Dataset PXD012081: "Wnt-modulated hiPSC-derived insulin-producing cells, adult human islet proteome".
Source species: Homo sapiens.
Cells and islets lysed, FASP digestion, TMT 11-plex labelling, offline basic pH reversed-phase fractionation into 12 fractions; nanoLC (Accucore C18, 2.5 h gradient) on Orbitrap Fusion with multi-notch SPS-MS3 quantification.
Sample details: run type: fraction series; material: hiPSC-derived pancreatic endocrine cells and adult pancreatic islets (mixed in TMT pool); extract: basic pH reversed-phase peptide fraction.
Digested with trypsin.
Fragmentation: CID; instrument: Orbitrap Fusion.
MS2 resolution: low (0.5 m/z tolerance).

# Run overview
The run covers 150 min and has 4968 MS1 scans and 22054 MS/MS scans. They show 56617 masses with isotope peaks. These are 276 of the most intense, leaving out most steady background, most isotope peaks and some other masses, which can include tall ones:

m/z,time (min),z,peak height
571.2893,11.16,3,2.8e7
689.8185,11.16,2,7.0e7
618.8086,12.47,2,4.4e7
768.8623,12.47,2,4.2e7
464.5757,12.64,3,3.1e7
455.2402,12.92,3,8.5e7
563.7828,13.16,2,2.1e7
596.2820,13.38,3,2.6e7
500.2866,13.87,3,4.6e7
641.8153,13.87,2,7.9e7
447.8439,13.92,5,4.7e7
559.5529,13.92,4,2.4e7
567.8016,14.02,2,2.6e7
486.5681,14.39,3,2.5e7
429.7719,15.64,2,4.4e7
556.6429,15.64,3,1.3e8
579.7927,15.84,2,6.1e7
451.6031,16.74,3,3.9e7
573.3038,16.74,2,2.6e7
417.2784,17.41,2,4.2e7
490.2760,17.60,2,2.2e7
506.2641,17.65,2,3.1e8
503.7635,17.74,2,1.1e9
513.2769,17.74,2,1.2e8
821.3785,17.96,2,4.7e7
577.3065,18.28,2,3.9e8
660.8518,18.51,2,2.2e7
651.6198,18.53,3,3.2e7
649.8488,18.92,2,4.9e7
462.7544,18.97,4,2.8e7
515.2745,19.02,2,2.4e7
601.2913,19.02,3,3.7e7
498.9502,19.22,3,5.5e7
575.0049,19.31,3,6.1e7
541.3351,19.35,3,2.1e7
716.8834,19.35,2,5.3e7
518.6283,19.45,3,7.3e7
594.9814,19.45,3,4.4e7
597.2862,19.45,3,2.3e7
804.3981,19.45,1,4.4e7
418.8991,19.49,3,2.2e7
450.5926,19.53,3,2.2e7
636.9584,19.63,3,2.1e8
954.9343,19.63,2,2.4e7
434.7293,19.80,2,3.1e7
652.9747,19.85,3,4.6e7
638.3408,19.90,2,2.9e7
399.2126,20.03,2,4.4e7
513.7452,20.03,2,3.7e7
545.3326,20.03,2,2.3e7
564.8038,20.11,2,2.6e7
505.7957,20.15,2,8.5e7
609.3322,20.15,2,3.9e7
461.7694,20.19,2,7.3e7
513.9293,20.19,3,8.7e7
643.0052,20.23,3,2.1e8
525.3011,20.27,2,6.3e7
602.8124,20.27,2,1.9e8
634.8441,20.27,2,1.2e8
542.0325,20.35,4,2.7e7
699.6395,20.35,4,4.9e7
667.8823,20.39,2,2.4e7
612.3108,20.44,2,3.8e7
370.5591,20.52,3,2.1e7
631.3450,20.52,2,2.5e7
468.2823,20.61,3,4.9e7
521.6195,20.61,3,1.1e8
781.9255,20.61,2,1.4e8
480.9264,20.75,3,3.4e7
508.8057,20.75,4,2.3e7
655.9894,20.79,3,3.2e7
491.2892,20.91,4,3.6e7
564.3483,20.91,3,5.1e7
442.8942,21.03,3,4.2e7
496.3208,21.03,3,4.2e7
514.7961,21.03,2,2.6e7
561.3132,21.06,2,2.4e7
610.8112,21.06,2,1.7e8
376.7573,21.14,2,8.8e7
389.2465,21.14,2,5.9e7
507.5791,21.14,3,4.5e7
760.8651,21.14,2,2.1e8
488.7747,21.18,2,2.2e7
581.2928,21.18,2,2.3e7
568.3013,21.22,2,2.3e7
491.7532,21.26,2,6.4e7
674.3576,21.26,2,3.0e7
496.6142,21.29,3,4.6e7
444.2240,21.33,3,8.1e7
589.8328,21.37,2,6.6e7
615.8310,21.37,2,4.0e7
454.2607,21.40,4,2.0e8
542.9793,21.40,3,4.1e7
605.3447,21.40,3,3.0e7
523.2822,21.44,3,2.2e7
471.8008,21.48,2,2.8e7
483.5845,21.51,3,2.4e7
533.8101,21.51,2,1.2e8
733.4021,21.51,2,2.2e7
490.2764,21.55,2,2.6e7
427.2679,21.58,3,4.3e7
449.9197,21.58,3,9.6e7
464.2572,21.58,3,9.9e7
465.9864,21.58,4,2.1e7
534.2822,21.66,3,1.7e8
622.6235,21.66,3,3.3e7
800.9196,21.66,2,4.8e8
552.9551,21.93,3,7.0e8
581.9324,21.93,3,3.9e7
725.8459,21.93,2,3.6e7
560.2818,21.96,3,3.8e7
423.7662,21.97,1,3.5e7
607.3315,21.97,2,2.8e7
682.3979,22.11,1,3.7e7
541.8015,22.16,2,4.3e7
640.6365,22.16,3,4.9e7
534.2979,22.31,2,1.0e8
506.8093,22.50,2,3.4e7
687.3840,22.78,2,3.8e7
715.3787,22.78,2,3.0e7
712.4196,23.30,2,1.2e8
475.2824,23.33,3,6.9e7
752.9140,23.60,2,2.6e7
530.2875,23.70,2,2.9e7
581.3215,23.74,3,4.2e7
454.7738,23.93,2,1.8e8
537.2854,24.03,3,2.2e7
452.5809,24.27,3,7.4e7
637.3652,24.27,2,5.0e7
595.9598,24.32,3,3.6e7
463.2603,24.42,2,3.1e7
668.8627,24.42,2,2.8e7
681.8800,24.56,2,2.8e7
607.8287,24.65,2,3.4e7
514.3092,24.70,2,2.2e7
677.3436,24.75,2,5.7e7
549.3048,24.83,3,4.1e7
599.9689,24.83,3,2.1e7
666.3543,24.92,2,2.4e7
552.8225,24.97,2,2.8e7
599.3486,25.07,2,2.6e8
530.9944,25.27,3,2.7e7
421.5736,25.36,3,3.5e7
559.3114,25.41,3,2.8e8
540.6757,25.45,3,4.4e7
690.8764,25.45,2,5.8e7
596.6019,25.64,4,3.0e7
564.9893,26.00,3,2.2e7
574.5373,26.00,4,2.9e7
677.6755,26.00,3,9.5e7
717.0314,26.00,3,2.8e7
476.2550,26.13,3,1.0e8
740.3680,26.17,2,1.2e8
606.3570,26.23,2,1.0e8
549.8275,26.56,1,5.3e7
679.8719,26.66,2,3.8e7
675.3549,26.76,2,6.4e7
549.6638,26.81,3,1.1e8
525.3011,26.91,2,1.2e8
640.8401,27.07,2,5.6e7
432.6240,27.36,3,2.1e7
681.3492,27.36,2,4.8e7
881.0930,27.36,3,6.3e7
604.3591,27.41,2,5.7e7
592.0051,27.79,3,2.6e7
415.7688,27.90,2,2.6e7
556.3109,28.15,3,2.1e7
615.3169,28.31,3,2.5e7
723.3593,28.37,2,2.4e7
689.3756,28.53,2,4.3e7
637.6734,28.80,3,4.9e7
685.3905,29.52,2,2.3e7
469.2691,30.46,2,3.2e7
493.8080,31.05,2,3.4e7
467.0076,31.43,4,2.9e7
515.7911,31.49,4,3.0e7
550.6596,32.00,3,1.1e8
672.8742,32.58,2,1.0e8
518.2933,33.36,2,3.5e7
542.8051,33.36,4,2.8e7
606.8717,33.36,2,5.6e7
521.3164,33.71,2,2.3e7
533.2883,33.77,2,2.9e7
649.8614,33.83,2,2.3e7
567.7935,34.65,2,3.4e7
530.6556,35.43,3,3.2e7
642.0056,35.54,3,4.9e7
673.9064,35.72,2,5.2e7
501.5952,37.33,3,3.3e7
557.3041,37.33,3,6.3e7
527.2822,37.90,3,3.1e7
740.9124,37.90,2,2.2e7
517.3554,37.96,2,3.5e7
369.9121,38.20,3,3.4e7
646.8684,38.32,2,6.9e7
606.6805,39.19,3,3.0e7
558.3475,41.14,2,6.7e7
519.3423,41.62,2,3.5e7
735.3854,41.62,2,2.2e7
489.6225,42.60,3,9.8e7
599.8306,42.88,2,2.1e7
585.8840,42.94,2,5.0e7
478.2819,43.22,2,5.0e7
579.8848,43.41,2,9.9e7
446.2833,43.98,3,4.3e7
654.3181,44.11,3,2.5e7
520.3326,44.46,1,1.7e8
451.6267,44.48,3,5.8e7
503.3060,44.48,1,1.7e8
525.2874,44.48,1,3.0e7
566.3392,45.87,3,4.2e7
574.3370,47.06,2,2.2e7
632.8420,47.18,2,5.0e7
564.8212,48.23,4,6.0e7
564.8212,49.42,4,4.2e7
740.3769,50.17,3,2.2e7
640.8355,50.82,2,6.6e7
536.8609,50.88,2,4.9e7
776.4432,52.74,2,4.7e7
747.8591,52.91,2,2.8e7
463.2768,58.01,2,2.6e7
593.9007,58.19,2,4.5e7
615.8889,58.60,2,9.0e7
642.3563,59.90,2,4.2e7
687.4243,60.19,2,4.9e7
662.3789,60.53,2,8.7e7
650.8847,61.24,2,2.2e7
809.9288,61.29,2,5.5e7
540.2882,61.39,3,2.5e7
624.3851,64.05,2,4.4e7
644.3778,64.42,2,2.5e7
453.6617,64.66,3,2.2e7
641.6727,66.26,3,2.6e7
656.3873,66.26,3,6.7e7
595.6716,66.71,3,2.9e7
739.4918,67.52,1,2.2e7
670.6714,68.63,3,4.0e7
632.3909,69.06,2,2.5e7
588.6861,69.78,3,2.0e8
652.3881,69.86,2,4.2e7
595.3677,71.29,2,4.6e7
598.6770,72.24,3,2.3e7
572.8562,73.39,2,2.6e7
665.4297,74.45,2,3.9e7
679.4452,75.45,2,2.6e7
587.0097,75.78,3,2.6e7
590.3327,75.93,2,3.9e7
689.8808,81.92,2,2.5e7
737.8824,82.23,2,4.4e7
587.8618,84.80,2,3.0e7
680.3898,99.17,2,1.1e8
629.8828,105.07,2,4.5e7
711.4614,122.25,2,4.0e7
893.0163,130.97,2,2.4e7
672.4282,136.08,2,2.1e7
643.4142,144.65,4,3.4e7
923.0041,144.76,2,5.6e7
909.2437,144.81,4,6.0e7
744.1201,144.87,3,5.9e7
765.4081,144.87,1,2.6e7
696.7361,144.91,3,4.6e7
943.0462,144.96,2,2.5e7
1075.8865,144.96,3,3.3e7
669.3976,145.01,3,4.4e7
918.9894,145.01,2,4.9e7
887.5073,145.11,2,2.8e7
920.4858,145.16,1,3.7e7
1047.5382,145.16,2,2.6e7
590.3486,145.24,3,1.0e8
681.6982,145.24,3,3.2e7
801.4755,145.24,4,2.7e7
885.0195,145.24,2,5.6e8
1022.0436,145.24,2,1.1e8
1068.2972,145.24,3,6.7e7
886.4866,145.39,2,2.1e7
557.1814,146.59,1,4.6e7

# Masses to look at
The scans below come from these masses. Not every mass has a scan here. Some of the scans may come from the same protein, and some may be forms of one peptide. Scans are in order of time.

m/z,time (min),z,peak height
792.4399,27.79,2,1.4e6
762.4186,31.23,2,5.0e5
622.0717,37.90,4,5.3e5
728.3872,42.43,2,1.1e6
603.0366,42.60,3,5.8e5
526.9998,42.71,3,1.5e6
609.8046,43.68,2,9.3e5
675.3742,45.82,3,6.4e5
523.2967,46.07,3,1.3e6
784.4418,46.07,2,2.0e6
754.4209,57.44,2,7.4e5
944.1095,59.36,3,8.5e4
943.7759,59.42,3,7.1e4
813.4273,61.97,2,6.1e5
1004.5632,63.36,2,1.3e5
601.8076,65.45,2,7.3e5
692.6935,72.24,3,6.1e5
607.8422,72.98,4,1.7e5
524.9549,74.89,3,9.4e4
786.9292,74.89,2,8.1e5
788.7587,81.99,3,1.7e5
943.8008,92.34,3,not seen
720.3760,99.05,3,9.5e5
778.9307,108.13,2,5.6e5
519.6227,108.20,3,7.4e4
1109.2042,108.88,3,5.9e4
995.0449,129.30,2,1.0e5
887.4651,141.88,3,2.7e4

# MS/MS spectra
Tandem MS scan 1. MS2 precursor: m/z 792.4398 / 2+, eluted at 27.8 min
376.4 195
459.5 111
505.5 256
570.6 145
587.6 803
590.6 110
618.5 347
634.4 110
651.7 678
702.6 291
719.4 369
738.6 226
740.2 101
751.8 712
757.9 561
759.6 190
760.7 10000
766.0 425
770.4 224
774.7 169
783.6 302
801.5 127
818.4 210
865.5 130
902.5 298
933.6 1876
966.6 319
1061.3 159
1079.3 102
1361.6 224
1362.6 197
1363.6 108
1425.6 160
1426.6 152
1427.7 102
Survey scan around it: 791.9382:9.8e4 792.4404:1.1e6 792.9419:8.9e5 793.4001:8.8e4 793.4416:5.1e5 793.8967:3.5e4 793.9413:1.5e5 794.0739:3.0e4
Suggested sequence: [TMT6plex]-SSTITVDQM[Oxidation]K[TMT6plex] - very strong, 99%
Labelled peaks: 966.6 -> y6; 618.5 -> b4; 719.4 -> b5 +T; 818.4 -> b6 +V; 933.6 -> b7 +D; 783.6 -> precursor-H2O++

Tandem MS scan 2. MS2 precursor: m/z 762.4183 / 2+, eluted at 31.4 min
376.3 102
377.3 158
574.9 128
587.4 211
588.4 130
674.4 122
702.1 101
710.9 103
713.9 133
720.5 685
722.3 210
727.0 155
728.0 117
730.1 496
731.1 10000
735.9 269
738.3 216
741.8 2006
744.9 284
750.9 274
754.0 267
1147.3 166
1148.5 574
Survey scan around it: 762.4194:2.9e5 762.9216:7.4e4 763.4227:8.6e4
Suggested sequence: [TMT6plex]-M[Oxidation]PFQTSPGGK[TMT6plex] - strong, 90%
Labelled peaks: 376.3 -> y1 +K[TMT6plex]; 587.4 -> y4 +PGG; 377.3 -> b1 +[TMT6plex]-M[Oxidation]; 1148.5 -> b9

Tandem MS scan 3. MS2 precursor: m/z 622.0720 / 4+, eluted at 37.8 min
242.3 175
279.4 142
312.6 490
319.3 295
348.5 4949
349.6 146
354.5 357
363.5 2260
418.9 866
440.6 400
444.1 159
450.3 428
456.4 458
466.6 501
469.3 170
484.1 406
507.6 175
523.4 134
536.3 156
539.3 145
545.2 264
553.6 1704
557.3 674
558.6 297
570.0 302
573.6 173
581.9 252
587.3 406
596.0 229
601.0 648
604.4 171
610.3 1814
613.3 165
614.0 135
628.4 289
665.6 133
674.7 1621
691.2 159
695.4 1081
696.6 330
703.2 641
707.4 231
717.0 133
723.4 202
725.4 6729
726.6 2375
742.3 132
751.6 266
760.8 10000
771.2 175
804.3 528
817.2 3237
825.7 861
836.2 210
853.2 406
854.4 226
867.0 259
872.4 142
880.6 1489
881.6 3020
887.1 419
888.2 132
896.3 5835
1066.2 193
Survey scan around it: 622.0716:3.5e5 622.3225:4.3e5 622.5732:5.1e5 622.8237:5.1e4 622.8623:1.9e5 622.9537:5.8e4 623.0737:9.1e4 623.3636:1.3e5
Suggested sequence: [TMT6plex]-PRPDPSPEIEGDLQPATHGSR - strong, 90%
Labelled peaks: 319.3 -> y3 +GSR; 456.4 -> y4 +H; 557.3 -> y5 +T; 628.4 -> y6 +A; 725.4 -> y7 +P; 363.5 -> y7++; 570.0 -> y11++; 804.3 -> y15++; 896.3 -> y17++ +PS; 695.4 -> b4; 348.5 -> b4++; 553.6 -> b8++; 674.7 -> b10++ +IE; 760.8 -> b12++ +GD; 817.2 -> b13++ +L; 707.4 -> y7-H2O; 696.6 -> b4 isotope; 726.6 -> y7 isotope

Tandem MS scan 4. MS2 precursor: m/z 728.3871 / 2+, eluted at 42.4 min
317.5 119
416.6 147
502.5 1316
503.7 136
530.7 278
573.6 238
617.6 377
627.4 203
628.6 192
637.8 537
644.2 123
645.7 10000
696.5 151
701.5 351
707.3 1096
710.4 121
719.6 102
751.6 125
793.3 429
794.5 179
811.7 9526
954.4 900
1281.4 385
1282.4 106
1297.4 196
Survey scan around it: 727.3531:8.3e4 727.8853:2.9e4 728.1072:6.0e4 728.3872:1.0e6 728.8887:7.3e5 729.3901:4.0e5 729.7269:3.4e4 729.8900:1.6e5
Suggested sequence: [TMT6plex]-SVNDPPDVLDR - very strong, 99%
Labelled peaks: 811.7 -> y7; 416.6 -> b2 +[TMT6plex]-SV; 530.7 -> b3 +N; 645.7 -> b4 +D; 954.4 -> b7 +PPD; 627.4 -> b4-H2O; 502.5 -> y4 or a3

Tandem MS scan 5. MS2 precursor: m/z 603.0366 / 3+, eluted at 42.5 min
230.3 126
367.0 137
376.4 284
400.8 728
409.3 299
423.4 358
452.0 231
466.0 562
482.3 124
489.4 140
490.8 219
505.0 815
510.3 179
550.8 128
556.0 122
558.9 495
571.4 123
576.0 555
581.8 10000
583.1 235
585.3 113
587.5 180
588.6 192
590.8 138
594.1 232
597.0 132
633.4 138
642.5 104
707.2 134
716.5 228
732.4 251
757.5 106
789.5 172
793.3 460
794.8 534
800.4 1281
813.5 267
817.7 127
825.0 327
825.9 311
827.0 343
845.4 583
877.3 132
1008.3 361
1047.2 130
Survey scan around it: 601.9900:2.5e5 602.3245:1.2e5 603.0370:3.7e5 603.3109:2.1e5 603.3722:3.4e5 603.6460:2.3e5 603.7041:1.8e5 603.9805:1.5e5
Suggested sequence: [TMT6plex]-TEK[TMT6plex]LPM[Oxidation]GSIK[TMT6plex] - moderate, 80% / [TMT6plex]-FFRHK[TMT6plex]GAEK[TMT6plex] - very weak, 5% / anything else - very weak, 15%
Different peptides fit this precursor.
Labelled peaks (top candidate): 376.4 -> y1 +K[TMT6plex]; 409.3 -> b3++ +[TMT6plex]-TEK[TMT6plex]; 466.0 -> b4++ +L; 716.5 -> b9++; 800.4 -> b3-NH3; 505.0 -> b5-H2O++

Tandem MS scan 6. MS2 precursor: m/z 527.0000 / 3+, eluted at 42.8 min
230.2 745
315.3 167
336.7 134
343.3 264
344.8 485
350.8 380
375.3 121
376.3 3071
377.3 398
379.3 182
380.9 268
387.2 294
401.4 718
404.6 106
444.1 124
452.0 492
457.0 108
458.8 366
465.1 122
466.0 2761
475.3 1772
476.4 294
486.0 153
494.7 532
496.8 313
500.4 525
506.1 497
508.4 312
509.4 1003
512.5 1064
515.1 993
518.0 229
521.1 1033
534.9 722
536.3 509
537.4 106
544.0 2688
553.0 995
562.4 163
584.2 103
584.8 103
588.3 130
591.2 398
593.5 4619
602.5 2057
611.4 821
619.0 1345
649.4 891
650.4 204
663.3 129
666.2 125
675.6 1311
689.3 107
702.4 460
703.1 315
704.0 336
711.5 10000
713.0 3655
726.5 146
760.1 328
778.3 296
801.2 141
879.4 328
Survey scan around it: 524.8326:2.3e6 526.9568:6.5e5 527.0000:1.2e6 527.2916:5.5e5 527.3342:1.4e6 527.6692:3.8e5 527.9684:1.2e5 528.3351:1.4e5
Suggested sequence: [TMT6plex]-IK[TMT6plex]TELC[Carbamidomethyl]K[TMT6plex] - very strong, 99%
Labelled peaks: 376.3 -> y1 +K[TMT6plex]; 536.3 -> y2 +C[Carbamidomethyl]; 649.4 -> y3 +L; 879.4 -> y5 +TE; 619.0 -> y6++ +K[TMT6plex]; 343.3 -> b1 +[TMT6plex]-I; 350.8 -> b2++ +K[TMT6plex]; 401.4 -> b3++ +T; 466.0 -> b4++ +E; 602.5 -> b6++ +LC[Carbamidomethyl]; 593.5 -> b6-H2O++; 521.1 -> precursor-H2O+++; 377.3 -> y1 isotope; 537.4 -> y2 isotope; 650.4 -> y3 isotope

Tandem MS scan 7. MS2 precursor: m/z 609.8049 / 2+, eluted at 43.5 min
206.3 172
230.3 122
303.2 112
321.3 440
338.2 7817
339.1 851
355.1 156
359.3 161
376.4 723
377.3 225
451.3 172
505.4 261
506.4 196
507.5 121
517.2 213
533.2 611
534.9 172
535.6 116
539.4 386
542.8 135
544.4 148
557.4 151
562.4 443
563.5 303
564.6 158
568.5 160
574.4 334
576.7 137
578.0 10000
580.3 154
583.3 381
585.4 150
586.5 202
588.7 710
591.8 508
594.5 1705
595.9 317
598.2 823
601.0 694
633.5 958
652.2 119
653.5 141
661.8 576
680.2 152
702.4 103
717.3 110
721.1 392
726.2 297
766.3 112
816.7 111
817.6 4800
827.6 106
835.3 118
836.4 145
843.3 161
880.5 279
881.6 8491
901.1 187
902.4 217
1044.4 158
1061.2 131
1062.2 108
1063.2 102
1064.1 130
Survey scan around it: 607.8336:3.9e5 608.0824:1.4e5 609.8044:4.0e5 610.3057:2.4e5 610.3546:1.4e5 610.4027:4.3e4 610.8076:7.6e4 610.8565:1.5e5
Suggested sequence: [TMT6plex]-EM[Oxidation]FLDYR - very strong, 98%
Labelled peaks: 338.2 -> y2 +YR; 881.6 -> b5; 321.3 -> y2-NH3; 601.0 -> precursor-H2O++

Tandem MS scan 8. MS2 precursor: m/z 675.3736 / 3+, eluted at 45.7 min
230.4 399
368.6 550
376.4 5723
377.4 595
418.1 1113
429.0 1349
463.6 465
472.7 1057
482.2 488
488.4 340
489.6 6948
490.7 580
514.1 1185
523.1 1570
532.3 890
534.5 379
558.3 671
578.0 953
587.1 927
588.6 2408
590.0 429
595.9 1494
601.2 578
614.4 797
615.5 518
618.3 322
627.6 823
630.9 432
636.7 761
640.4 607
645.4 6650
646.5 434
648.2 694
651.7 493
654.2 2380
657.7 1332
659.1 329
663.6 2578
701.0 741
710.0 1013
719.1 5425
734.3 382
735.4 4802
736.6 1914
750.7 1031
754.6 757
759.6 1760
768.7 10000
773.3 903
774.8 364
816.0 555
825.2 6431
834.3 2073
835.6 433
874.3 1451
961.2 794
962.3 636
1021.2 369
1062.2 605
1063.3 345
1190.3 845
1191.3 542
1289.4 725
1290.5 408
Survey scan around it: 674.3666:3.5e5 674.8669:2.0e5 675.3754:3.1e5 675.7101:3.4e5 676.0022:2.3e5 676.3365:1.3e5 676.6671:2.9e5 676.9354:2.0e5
Suggested sequence: [TMT6plex]-AEGGGATTSTQVM[Oxidation]VIK[TMT6plex] - very strong, 99%
Labelled peaks: 376.4 -> y1 +K[TMT6plex]; 489.6 -> y2 +I; 588.6 -> y3 +V; 735.4 -> y4 +M[Oxidation]; 834.3 -> y5 +V; 418.1 -> y5++; 601.2 -> b5; 773.3 -> b7 +AT; 874.3 -> b8 +T; 595.9 -> b11++ +STQ; 645.4 -> b12++ +V; 719.1 -> b13++ +M[Oxidation]; 768.7 -> b14++ +V; 825.2 -> b15++ +I; 429.0 -> b8-H2O++; 523.1 -> b10-H2O++; 587.1 -> b11-H2O++; 710.0 -> b13-H2O++; 759.6 -> b14-H2O++; 816.0 -> b15-H2O++; 377.4 -> y1 isotope; 490.7 -> y2 isotope; 736.6 -> y4 isotope

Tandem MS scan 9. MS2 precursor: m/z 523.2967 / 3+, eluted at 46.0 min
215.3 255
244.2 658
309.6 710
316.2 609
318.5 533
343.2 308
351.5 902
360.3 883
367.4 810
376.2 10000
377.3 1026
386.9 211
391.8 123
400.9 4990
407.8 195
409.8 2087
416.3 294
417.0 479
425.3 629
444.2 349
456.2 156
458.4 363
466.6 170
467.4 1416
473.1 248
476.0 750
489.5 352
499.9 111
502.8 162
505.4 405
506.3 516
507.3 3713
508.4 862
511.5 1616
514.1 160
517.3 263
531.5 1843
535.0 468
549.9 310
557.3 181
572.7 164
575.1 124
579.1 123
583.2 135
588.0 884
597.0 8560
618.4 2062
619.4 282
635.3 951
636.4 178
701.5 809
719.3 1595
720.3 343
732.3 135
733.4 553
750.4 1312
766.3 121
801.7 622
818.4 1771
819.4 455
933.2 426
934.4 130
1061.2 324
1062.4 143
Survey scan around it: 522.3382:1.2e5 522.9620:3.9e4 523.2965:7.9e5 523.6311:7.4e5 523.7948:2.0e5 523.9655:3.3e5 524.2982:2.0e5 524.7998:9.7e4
Relative to scan 1, this peptide measures about 16.00 Da lighter. Recurring here: scan 1's b4, b5 and b6.
Suggested sequence: [TMT6plex]-SSTITVDQMK[TMT6plex] - very strong, 99%
Labelled peaks: 507.3 -> y2 +MK[TMT6plex]; 635.3 -> y3 +Q; 750.4 -> y4 +D; 425.3 -> y5++ +V; 476.0 -> y6++ +T; 505.4 -> b3 +[TMT6plex]-SST; 618.4 -> b4 +I; 719.3 -> b5 +T; 360.3 -> b5++; 818.4 -> b6 +V; 409.8 -> b6++; 467.4 -> b7++ +D; 531.5 -> b8++ +Q; 597.0 -> b9++ +M; 416.3 -> y5-H2O++; 701.5 -> b5-H2O; 400.9 -> b6-H2O++; 458.4 -> b7-H2O++; 588.0 -> b9-H2O++; 376.2 -> y1 or a2; 508.4 -> y2 isotope; 619.4 -> b4 isotope; 636.4 -> y3 isotope; 720.3 -> b5 isotope; 819.4 -> b6 isotope

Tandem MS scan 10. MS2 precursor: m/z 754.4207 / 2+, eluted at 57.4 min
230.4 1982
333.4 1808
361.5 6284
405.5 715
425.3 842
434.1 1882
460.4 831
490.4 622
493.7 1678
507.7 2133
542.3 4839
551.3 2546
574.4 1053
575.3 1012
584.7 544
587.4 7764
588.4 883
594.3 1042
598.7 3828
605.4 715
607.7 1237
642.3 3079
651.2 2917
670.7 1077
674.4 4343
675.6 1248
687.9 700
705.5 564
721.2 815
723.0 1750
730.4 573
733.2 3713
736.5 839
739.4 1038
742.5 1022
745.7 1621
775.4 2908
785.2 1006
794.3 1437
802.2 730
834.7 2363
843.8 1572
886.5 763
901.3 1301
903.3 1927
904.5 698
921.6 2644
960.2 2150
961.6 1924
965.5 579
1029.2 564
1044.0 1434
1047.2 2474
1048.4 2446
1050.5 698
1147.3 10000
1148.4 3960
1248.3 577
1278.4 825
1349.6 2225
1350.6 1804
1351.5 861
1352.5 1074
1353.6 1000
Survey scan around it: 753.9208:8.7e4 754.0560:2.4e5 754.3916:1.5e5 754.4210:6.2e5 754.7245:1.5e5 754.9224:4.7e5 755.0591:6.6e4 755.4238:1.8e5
Suggested sequence: [TMT6plex]-MPFQTSPGGK[TMT6plex] - very strong, 99%
Labelled peaks: 490.4 -> y3 +GGK[TMT6plex]; 587.4 -> y4 +P; 674.4 -> y5 +S; 775.4 -> y6 +T; 1050.5 -> y8 +FQ; 1147.3 -> y9 +P; 574.4 -> y9++; 605.4 -> b3 +[TMT6plex]-MPF; 733.2 -> b4 +Q; 921.6 -> b6 +TS; 886.5 -> y7-NH3; 333.4 -> a1; 705.5 -> a4; 903.3 -> y7 or b6-H2O; 745.7 -> precursor-H2O++; 588.4 -> y4 isotope; 1148.4 -> y9 isotope

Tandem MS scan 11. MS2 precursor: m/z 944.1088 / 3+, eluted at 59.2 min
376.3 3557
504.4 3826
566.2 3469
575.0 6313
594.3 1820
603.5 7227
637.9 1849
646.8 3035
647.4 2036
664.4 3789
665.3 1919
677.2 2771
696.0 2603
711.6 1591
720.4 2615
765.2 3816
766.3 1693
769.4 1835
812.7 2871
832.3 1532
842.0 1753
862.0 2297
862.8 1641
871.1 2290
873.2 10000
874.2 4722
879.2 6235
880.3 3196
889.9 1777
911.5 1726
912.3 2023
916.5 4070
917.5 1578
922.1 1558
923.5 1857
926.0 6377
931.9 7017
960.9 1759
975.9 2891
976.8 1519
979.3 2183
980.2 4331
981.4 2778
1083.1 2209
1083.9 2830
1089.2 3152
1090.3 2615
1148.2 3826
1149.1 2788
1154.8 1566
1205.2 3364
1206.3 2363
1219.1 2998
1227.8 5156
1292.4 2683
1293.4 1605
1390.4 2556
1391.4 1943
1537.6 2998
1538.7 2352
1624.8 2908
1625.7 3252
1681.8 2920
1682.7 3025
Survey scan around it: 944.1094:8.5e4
Suggested sequence: [TMT6plex]-EAC[Carbamidomethyl]SPVSEGDEFSGPATNTC[Carbamidomethyl]GAK[TMT6plex] isolated at M+1 - very strong, 99%
Labelled peaks: 376.3 -> y1 +K[TMT6plex]; 504.4 -> y3 +GA; 664.4 -> y4 +C[Carbamidomethyl]; 765.2 -> y5 +T; 879.2 -> y6 +N; 980.2 -> y7 +T; 1148.2 -> y9 +PA; 1205.2 -> y10 +G; 1292.4 -> y11 +S; 646.8 -> y11++; 720.4 -> y12++ +F; 842.0 -> y14++ +DE; 871.1 -> y15++ +G; 979.3 -> y17++ +SE; 677.2 -> b4; 873.2 -> b6 +PV; 1089.2 -> b8 +SE; 1390.4 -> b11 +GDE; 696.0 -> b11++; 1537.6 -> b12 +F; 769.4 -> b12++; 812.7 -> b13++ +S; 889.9 -> b15++ +GP; 975.9 -> b17++ +AT; 1083.9 -> b19++ +NT; 1227.8 -> b22++ +C[Carbamidomethyl]GA; 832.3 -> b14-H2O++; 916.5 -> b16-H2O++; 665.3 -> y4 isotope; 766.3 -> y5 isotope; 874.2 -> b6 isotope; 880.3 -> y6 isotope; 981.4 -> y7 isotope; 1090.3 -> b8 isotope; 1149.1 -> y9 isotope; 1206.3 -> y10 isotope; 1293.4 -> y11 isotope; 1391.4 -> b11 isotope; 1538.7 -> b12 isotope

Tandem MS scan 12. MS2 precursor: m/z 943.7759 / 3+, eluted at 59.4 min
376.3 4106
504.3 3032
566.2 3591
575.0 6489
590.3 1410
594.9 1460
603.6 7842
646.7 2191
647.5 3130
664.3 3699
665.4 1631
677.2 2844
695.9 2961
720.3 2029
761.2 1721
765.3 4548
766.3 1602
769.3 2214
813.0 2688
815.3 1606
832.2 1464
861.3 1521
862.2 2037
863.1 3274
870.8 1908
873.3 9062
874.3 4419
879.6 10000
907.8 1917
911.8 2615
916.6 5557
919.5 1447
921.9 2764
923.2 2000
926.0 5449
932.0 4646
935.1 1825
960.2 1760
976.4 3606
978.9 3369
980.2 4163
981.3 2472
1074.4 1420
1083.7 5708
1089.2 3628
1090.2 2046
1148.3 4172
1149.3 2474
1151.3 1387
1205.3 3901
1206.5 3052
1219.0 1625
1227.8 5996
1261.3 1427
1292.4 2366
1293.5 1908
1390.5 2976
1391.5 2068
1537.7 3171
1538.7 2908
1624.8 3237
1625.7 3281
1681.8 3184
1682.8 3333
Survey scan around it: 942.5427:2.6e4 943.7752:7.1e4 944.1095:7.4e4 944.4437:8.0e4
Suggested sequence: [TMT6plex]-EAC[Carbamidomethyl]SPVSEGDEFSGPATNTC[Carbamidomethyl]GAK[TMT6plex] - very strong, 99%
Labelled peaks: 376.3 -> y1 +K[TMT6plex]; 504.3 -> y3 +GA; 664.3 -> y4 +C[Carbamidomethyl]; 765.3 -> y5 +T; 879.6 -> y6 +N; 980.2 -> y7 +T; 1148.3 -> y9 +PA; 1205.3 -> y10 +G; 1292.4 -> y11 +S; 646.7 -> y11++; 720.3 -> y12++ +F; 870.8 -> y15++ +GDE; 935.1 -> y16++ +E; 978.9 -> y17++ +S; 590.3 -> b3 +[TMT6plex]-EAC[Carbamidomethyl]; 677.2 -> b4 +S; 873.3 -> b6 +PV; 960.2 -> b7 +S; 1089.2 -> b8 +E; 1261.3 -> b10 +GD; 1390.5 -> b11 +E; 695.9 -> b11++; 1537.7 -> b12 +F; 769.3 -> b12++; 1624.8 -> b13 +S; 813.0 -> b13++; 1681.8 -> b14 +G; 976.4 -> b17++ +PAT; 1083.7 -> b19++ +NT; 1227.8 -> b22++ +C[Carbamidomethyl]GA; 861.3 -> y6-H2O; 832.2 -> b14-H2O++; 916.6 -> b16-H2O++; 1074.4 -> b19-H2O++; 665.4 -> y4 isotope; 766.3 -> y5 isotope; 874.3 -> b6 isotope; 981.3 -> y7 isotope; 1090.2 -> b8 isotope; 1149.3 -> y9 isotope; 1293.5 -> y11 isotope; 1391.5 -> b11 isotope; 1538.7 -> b12 isotope; 1625.7 -> b13 isotope; 1682.8 -> b14 isotope

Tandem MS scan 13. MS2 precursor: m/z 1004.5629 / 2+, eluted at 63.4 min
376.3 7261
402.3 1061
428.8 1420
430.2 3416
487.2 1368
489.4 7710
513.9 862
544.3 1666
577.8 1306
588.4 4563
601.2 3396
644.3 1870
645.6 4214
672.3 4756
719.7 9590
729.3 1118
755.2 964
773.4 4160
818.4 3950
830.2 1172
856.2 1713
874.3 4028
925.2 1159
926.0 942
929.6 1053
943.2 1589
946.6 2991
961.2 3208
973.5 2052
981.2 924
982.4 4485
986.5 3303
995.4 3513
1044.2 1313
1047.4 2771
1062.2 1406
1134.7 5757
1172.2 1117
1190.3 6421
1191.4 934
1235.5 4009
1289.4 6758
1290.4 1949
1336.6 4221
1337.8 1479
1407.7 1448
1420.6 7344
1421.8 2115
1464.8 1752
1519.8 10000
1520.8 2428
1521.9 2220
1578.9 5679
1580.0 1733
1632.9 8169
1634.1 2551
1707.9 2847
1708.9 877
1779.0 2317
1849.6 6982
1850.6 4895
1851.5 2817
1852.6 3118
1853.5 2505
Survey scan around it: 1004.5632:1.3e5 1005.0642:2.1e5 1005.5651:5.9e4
Against scan 8, the neutral mass is about 15.99 Da lighter. Shared peaks include scan 8's b5, b7, b8, y1, y2 and y3. Moved by the same mass: that scan's y4 to 719.7, y5 to 818.4.
Suggested sequence: [TMT6plex]-AEGGGATTSTQVMVIK[TMT6plex] - very strong, 99%
Labelled peaks: 376.3 -> y1 +K[TMT6plex]; 489.4 -> y2 +I; 588.4 -> y3 +V; 719.7 -> y4 +M; 818.4 -> y5 +V; 946.6 -> y6 +Q; 1047.4 -> y7 +T; 1134.7 -> y8 +S; 1235.5 -> y9 +T; 1336.6 -> y10 +T; 1407.7 -> y11 +A; 1464.8 -> y12 +G; 1578.9 -> y14 +GG; 1707.9 -> y15 +E; 430.2 -> b2 +[TMT6plex]-AE; 487.2 -> b3 +G; 544.3 -> b4 +G; 601.2 -> b5 +G; 672.3 -> b6 +A; 773.4 -> b7 +T; 874.3 -> b8 +T; 961.2 -> b9 +S; 1190.3 -> b11 +TQ; 1289.4 -> b12 +V; 1420.6 -> b13 +M; 1519.8 -> b14 +V; 1632.9 -> b15 +I; 929.6 -> y6-NH3; 755.2 -> b7-H2O; 402.3 -> a2; 644.3 -> a6; 995.4 -> precursor-H2O++; 1191.4 -> b11 isotope; 1290.4 -> b12 isotope; 1421.8 -> b13 isotope; 1520.8 -> b14 isotope; 1580.0 -> y14 isotope; 1634.1 -> b15 isotope; 1708.9 -> y15 isotope

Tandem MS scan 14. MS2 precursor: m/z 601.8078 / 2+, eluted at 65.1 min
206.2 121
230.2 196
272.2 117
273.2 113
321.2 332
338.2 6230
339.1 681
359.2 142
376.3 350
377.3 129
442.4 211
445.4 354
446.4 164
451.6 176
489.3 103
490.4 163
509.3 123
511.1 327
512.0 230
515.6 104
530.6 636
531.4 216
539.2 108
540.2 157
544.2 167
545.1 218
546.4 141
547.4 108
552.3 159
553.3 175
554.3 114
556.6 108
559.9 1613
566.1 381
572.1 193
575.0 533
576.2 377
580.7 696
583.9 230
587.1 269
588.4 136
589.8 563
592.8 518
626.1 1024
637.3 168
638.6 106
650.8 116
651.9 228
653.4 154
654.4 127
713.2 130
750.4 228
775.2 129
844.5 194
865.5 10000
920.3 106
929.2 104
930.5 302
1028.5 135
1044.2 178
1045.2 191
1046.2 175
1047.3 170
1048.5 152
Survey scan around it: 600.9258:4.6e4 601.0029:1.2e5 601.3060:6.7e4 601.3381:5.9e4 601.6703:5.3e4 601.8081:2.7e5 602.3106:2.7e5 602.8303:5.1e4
Suggested sequence: [TMT6plex]-EMFLDYR - very strong, 99%
Labelled peaks: 338.2 -> y2 +YR; 566.1 -> y4 +LD; 750.4 -> b4; 865.5 -> b5 +D; 321.2 -> y2-NH3; 592.8 -> precursor-H2O++

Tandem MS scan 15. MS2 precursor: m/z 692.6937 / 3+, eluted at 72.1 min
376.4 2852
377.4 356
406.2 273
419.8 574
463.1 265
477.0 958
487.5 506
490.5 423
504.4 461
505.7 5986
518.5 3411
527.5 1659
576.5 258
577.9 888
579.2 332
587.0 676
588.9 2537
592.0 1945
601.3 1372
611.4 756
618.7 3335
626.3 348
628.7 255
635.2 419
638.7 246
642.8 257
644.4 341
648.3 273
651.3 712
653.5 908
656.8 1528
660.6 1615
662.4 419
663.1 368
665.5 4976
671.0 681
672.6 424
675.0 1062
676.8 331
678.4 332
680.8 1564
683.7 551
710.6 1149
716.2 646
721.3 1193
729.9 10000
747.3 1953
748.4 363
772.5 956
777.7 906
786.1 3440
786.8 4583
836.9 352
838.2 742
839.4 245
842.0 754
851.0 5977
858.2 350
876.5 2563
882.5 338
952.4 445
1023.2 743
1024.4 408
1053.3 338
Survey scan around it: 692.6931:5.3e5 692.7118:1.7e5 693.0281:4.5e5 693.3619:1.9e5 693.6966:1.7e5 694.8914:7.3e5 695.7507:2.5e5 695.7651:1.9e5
Suggested sequence: [TMT6plex]-EHDVQNTFEELEK[TMT6plex] - very strong, 99%
Labelled peaks: 376.4 -> y1 +K[TMT6plex]; 505.7 -> y2 +E; 618.7 -> y3 +L; 876.5 -> y5 +EE; 611.4 -> b3 +[TMT6plex]-EHD; 710.6 -> b4 +V; 477.0 -> b6++ +QN; 527.5 -> b7++ +T; 601.3 -> b8++ +F; 665.5 -> b9++ +E; 729.9 -> b10++ +E; 786.8 -> b11++ +L; 851.0 -> b12++ +E; 487.5 -> y2-H2O; 518.5 -> b7-H2O++; 592.0 -> b8-H2O++; 721.3 -> b10-H2O++; 777.7 -> b11-H2O++; 377.4 -> y1 isotope

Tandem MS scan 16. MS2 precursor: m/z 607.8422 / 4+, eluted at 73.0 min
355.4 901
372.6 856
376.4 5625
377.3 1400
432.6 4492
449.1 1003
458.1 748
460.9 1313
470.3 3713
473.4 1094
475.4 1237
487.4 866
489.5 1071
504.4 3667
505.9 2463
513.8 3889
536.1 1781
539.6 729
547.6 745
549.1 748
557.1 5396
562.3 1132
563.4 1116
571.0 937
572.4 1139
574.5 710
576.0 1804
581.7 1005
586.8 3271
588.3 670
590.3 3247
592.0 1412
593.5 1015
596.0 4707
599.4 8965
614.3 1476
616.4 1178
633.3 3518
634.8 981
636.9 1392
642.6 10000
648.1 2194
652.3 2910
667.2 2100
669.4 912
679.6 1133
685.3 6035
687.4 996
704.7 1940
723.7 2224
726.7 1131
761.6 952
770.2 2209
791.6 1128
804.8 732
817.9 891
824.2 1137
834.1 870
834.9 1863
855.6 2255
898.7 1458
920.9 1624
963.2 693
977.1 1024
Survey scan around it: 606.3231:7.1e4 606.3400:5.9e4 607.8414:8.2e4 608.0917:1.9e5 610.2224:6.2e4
Suggested sequence: [TMT6plex]-VNEHLK[TMT6plex]DIMEQEQK[TMT6plex] - very strong, 99%
Labelled peaks: 376.4 -> y1 +K[TMT6plex]; 504.4 -> y2 +Q; 633.3 -> y3 +E; 761.6 -> y4 +Q; 572.4 -> b3 +[TMT6plex]-VNE; 355.4 -> b4++ +H; 590.3 -> b6++ +LK[TMT6plex]; 648.1 -> b7++ +D; 432.6 -> b7+++; 704.7 -> b8++ +I; 470.3 -> b8+++; 770.2 -> b9++ +M; 513.8 -> b9+++; 557.1 -> b10+++ +E; 898.7 -> b11++ +Q; 599.4 -> b11+++; 963.2 -> b12++ +E; 642.6 -> b12+++; 685.3 -> b13+++ +Q; 487.4 -> y2-NH3; 377.3 -> y1 isotope

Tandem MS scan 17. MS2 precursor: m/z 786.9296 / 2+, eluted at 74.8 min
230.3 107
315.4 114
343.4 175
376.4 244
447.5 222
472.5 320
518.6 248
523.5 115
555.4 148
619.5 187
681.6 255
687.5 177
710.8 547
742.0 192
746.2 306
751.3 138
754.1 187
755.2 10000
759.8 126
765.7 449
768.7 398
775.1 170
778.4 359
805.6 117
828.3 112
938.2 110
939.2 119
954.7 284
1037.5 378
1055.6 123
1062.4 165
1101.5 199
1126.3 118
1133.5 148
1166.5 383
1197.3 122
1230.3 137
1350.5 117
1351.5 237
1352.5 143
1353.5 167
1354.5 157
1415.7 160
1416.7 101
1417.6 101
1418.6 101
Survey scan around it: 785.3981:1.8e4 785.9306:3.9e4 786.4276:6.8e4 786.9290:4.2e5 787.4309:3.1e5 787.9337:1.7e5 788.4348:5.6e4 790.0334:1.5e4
Suggested sequence: [TMT6plex]-IEM[Oxidation]WSYAAK[TMT6plex] - very strong, 99%
Labelled peaks: 376.4 -> y1 +K[TMT6plex]; 447.5 -> y2 +A; 518.6 -> y3 +A; 681.6 -> y4 +Y; 768.7 -> y5 +S; 954.7 -> y6 +W; 472.5 -> b2 +[TMT6plex]-IE; 805.6 -> b4 +M[Oxidation]W; 1055.6 -> b6 +SY; 1037.5 -> b6-H2O

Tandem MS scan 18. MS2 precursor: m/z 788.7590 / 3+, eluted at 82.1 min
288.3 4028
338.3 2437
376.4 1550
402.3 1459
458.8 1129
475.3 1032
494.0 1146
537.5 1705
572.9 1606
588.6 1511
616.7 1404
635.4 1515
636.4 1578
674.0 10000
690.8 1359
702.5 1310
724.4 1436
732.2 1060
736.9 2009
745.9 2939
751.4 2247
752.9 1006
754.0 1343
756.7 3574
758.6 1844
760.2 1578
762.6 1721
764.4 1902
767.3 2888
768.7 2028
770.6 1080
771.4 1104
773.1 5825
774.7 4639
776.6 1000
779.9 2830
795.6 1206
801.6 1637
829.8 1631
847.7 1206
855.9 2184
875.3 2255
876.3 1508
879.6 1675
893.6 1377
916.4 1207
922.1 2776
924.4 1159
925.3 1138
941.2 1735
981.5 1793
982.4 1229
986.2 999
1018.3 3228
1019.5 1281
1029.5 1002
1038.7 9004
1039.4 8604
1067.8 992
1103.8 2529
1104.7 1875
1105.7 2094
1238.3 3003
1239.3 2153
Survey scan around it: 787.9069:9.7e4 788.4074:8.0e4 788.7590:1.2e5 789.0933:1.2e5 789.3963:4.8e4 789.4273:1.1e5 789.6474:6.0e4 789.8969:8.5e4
Suggested sequence: [TMT6plex]-GDK[TMT6plex]VGASASDGSVC[Carbamidomethyl]VLDLR - very strong, 99%
Labelled peaks: 288.3 -> y2 +LR; 1018.3 -> y9; 754.0 -> y15++; 402.3 -> b2 +[TMT6plex]-GD; 494.0 -> b6++; 537.5 -> b7++ +S; 572.9 -> b8++ +A; 616.7 -> b9++ +S; 674.0 -> b10++ +D; 702.5 -> b11++ +G; 745.9 -> b12++ +S; 795.6 -> b13++ +V; 875.3 -> b14++ +C[Carbamidomethyl]; 981.5 -> b16++ +VL

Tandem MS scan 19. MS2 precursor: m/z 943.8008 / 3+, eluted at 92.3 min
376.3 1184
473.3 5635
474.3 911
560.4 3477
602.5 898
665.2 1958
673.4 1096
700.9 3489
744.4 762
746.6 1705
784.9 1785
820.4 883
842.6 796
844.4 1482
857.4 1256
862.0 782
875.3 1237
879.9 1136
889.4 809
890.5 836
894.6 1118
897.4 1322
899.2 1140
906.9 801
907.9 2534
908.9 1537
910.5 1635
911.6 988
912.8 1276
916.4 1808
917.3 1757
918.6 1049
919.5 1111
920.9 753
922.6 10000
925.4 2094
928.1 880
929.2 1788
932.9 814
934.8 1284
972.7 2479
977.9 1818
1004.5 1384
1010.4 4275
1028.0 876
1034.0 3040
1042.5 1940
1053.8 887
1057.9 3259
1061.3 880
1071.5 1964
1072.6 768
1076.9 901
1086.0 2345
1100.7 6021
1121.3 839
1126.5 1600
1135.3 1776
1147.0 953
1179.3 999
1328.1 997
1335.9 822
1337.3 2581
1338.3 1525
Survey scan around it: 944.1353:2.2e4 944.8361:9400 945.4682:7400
Suggested sequence: [TMT6plex]-DRFGLEGDEESTM[Oxidation]LEESVSPK[TMT6plex] - strong, 90%
Labelled peaks: 376.3 -> y1 +K[TMT6plex]; 473.3 -> y2 +P; 560.4 -> y3 +S; 746.6 -> y5 +SV; 977.9 -> b15++; 1042.5 -> b16++ +E; 1086.0 -> b17++ +S; 1179.3 -> b19++ +VS; 1100.7 -> y8-NH3; 919.5 -> a6; 1004.5 -> y7 or b7; 1034.0 -> b16-H2O++ or b16-NH3++; 474.3 -> y2 isotope

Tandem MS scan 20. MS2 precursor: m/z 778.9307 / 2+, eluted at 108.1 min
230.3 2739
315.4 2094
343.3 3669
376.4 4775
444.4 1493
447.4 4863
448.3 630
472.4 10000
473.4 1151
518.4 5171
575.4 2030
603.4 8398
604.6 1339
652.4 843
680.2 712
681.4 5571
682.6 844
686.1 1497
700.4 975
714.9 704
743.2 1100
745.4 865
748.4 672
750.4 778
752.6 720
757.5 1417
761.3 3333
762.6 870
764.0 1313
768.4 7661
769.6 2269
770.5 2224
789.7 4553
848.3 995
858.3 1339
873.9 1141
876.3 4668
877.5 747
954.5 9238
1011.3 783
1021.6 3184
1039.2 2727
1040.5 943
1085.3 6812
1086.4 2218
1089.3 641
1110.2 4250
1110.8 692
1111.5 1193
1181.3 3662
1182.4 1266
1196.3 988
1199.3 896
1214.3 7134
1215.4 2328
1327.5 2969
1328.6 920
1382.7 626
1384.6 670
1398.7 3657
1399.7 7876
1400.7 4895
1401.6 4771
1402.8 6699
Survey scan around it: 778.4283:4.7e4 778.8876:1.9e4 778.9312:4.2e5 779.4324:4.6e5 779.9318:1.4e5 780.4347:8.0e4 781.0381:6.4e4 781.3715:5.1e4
Against scan 17, this peptide measures about 16.00 Da lighter. Recurring here: scan 17's b2, y1, y2, y3, y4, y5 and y6. Shifted by that mass: that scan's b6 to 1039.2.
Suggested sequence: [TMT6plex]-IEMWSYAAK[TMT6plex] - very strong, 99%
Labelled peaks: 376.4 -> y1 +K[TMT6plex]; 447.4 -> y2 +A; 518.4 -> y3 +A; 681.4 -> y4 +Y; 768.4 -> y5 +S; 954.5 -> y6 +W; 1085.3 -> y7 +M; 1214.3 -> y8 +E; 343.3 -> b1 +[TMT6plex]-I; 472.4 -> b2 +E; 603.4 -> b3 +M; 876.3 -> b5 +WS; 1039.2 -> b6 +Y; 750.4 -> y5-H2O; 858.3 -> b5-H2O; 315.4 -> a1; 444.4 -> a2; 575.4 -> a3; 448.3 -> y2 isotope; 473.4 -> b2 isotope; 604.6 -> b3 isotope; 877.5 -> b5 isotope; 1086.4 -> y7 isotope; 1215.4 -> y8 isotope

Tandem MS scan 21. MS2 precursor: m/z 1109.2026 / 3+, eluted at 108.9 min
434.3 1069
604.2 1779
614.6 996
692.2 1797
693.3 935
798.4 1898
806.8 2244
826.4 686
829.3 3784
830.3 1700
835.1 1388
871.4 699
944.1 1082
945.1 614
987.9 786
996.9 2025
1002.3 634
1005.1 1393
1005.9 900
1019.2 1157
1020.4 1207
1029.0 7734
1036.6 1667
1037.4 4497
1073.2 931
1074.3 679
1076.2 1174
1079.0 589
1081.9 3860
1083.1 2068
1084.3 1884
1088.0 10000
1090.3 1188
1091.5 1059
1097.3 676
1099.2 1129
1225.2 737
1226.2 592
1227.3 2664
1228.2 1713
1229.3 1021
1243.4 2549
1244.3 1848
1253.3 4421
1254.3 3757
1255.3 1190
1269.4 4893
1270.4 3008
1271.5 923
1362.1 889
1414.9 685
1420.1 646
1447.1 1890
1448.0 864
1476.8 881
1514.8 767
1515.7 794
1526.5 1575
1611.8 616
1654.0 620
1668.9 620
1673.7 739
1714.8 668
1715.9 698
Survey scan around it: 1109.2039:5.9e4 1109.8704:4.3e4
Suggested sequence: [TMT6plex]-GFP[Oxidation]GPP[Oxidation]GP[Oxidation]DGLP[Oxidation]GSMGPP[Oxidation]GTP[Oxidation]SVDHGFLVTR - very weak, 30% / anything else - moderate, 70%
Labelled peaks: 692.2 -> y6; 829.3 -> y7 +H; 1243.4 -> y11; 1514.8 -> y14 +P[Oxidation]GT; 1611.8 -> y15 +P; 806.8 -> y15++; 835.1 -> y16++ +G; 1029.0 -> y20++; 1447.1 -> y29++; 434.3 -> b2 +[TMT6plex]-GF; 604.2 -> b4 +P[Oxidation]G; 871.4 -> b7 +PP[Oxidation]G; 1099.2 -> b9 +P[Oxidation]D; 1269.4 -> b11 +GL; 1526.5 -> b14 +P[Oxidation]GS; 1714.8 -> b16 +MG; 1420.1 -> b27++; 944.1 -> y18++ or y8; 693.3 -> y6 isotope; 830.3 -> y7 isotope; 1244.3 -> y11 isotope; 1270.4 -> b11 isotope; 1515.7 -> y14 isotope; 1715.9 -> b16 isotope

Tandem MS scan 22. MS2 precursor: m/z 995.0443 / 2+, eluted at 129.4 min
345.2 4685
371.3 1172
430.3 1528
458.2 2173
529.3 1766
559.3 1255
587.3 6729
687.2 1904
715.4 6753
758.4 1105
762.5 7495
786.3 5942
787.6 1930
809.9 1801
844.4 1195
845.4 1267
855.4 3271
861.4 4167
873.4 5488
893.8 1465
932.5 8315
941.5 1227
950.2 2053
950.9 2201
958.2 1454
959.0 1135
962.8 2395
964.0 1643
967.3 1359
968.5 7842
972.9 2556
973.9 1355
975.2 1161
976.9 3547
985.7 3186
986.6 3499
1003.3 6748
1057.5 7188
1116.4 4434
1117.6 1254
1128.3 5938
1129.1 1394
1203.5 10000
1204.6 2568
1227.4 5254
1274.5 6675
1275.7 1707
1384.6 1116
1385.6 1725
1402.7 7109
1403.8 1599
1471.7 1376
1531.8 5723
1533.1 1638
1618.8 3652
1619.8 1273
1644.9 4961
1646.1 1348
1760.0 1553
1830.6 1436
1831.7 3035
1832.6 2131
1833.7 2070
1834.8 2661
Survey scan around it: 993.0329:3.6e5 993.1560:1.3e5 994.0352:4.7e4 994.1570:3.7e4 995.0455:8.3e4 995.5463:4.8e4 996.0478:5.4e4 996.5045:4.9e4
Suggested sequence: [TMT6plex]-DIEQASLAAVSQSLATR - very strong, 99%
Labelled peaks: 762.5 -> y7; 861.4 -> y8 +V; 932.5 -> y9 +A; 1003.3 -> y10 +A; 1116.4 -> y11 +L; 1203.5 -> y12 +S; 1274.5 -> y13 +A; 1402.7 -> y14 +Q; 1531.8 -> y15 +E; 1644.9 -> y16 +I; 345.2 -> b1 +[TMT6plex]-D; 458.2 -> b2 +I; 587.3 -> b3 +E; 715.4 -> b4 +Q; 786.3 -> b5 +A; 873.4 -> b6 +S; 1057.5 -> b8 +LA; 1227.4 -> b10 +AV; 529.3 -> y5-H2O; 844.4 -> y8-NH3; 1384.6 -> y14-H2O; 855.4 -> b6-H2O; 968.5 -> b7-H2O; 430.3 -> a2; 559.3 -> a3; 687.2 -> a4; 758.4 -> a5; 845.4 -> a6; 985.7 -> precursor-H2O++; 1204.6 -> y12 isotope; 1403.8 -> y14 isotope; 1646.1 -> y16 isotope

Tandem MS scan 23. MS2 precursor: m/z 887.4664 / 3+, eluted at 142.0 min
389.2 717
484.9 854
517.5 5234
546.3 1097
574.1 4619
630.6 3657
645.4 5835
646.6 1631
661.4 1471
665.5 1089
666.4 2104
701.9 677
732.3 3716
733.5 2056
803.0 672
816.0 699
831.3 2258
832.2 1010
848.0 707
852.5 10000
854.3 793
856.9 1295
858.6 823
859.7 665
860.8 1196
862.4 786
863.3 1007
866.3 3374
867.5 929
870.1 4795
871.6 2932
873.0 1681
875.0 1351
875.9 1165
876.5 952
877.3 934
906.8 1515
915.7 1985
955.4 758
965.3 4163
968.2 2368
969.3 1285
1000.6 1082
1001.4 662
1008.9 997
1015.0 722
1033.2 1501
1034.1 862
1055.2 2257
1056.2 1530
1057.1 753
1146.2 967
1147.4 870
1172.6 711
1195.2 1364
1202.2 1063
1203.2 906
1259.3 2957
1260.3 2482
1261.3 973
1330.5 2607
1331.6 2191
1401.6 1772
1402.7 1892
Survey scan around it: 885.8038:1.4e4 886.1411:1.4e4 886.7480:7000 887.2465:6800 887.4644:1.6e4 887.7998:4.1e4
Suggested sequence: [TMT6plex]-STQVPQYLLAAGFSHVAC[Carbamidomethyl]TQPR - very strong, 99%
Labelled peaks: 732.3 -> y6; 831.3 -> y7 +V; 968.2 -> y8 +H; 1055.2 -> y9 +S; 1202.2 -> y10 +F; 630.6 -> y11++ +G; 665.5 -> y12++ +A; 1008.9 -> y18++; 1172.6 -> y21++ +TQV; 645.4 -> b4; 870.1 -> b6 +PQ; 1033.2 -> b7 +Y; 1146.2 -> b8 +L; 915.7 -> b15++; 965.3 -> b16++ +V; 1000.6 -> b17++ +A; 1195.2 -> b20++ +C[Carbamidomethyl]TQ; 1259.3 -> y11 or b9; 1330.5 -> b10 or y12; 1401.6 -> b11 or y13; 646.6 -> b4 isotope; 832.2 -> y7 isotope; 969.3 -> y8 isotope; 1034.1 -> b7 isotope; 1056.2 -> y9 isotope; 1147.4 -> b8 isotope; 1203.2 -> y10 isotope

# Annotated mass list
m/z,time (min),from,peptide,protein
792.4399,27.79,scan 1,[TMT6plex]-SSTITVDQM[Oxidation]K[TMT6plex],PDCD4
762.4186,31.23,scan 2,[TMT6plex]-M[Oxidation]PFQTSPGGK[TMT6plex],MECP2
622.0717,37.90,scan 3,[TMT6plex]-PRPDPSPEIEGDLQPATHGSR,-
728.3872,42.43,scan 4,[TMT6plex]-SVNDPPDVLDR,ILF3
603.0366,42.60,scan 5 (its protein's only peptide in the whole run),[TMT6plex]-TEK[TMT6plex]LPM[Oxidation]GSIK[TMT6plex] (uncertain),"UBFD1, if the peptide is right (rests on one peptide)"
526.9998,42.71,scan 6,[TMT6plex]-IK[TMT6plex]TELC[Carbamidomethyl]K[TMT6plex],GLG1
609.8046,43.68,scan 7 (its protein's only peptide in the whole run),[TMT6plex]-EM[Oxidation]FLDYR,ARL2BP (rests on one peptide)
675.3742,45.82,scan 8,[TMT6plex]-AEGGGATTSTQVM[Oxidation]VIK[TMT6plex],MECP2
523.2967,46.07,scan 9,[TMT6plex]-SSTITVDQMK[TMT6plex],PDCD4
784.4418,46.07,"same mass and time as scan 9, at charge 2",[TMT6plex]-SSTITVDQMK[TMT6plex],PDCD4
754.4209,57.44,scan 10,[TMT6plex]-MPFQTSPGGK[TMT6plex],MECP2
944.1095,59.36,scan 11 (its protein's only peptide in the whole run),[TMT6plex]-EAC[Carbamidomethyl]SPVSEGDEFSGPATNTC[Carbamidomethyl]GAK[TMT6plex] isolated at M+1,SLC7A14 (rests on one peptide)
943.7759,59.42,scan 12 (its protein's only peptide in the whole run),[TMT6plex]-EAC[Carbamidomethyl]SPVSEGDEFSGPATNTC[Carbamidomethyl]GAK[TMT6plex],SLC7A14 (rests on one peptide)
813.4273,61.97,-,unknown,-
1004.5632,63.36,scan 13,[TMT6plex]-AEGGGATTSTQVMVIK[TMT6plex],MECP2
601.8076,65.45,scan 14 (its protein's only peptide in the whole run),[TMT6plex]-EMFLDYR,ARL2BP (rests on one peptide)
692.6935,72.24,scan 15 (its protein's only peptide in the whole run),[TMT6plex]-EHDVQNTFEELEK[TMT6plex],CBR4 (rests on one peptide)
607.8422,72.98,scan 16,[TMT6plex]-VNEHLK[TMT6plex]DIMEQEQK[TMT6plex],CAMSAP2
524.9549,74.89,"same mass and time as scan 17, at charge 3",[TMT6plex]-IEM[Oxidation]WSYAAK[TMT6plex],GLG1
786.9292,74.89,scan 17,[TMT6plex]-IEM[Oxidation]WSYAAK[TMT6plex],GLG1
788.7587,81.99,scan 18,[TMT6plex]-GDK[TMT6plex]VGASASDGSVC[Carbamidomethyl]VLDLR,TBL1XR1 (or a close relative)
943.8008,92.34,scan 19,[TMT6plex]-DRFGLEGDEESTM[Oxidation]LEESVSPK[TMT6plex],TLN2
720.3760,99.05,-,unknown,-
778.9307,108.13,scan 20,[TMT6plex]-IEMWSYAAK[TMT6plex],GLG1
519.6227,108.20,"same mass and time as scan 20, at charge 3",[TMT6plex]-IEMWSYAAK[TMT6plex],GLG1
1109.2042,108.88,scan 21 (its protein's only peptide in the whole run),[TMT6plex]-GFP[Oxidation]GPP[Oxidation]GP[Oxidation]DGLP[Oxidation]GSMGPP[Oxidation]GTP[Oxidation]SVDHGFLVTR (only a guess),"COL4A1, if the peptide is right (rests on one peptide)"
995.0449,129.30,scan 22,[TMT6plex]-DIEQASLAAVSQSLATR,TLN2
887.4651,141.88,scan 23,[TMT6plex]-STQVPQYLLAAGFSHVAC[Carbamidomethyl]TQPR,DHX34

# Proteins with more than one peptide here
- Scans 2, 8, 10 and 13: 2 peptides of Methyl-CpG-binding protein 2 (MECP2, P51608). These scans cover residues 224-249 of its 486 residues.
- Scans 6, 17 and 20: 2 peptides of Golgi apparatus protein 1 (GLG1, Q92896). These scans cover residues 1041-1047 and 1116-1124 of its 1179 residues.
- Scans 19 and 22: 2 peptides of Talin-2 (TLN2, Q9Y4G6). These scans cover residues 410-430 and 1676-1692 of its 2542 residues.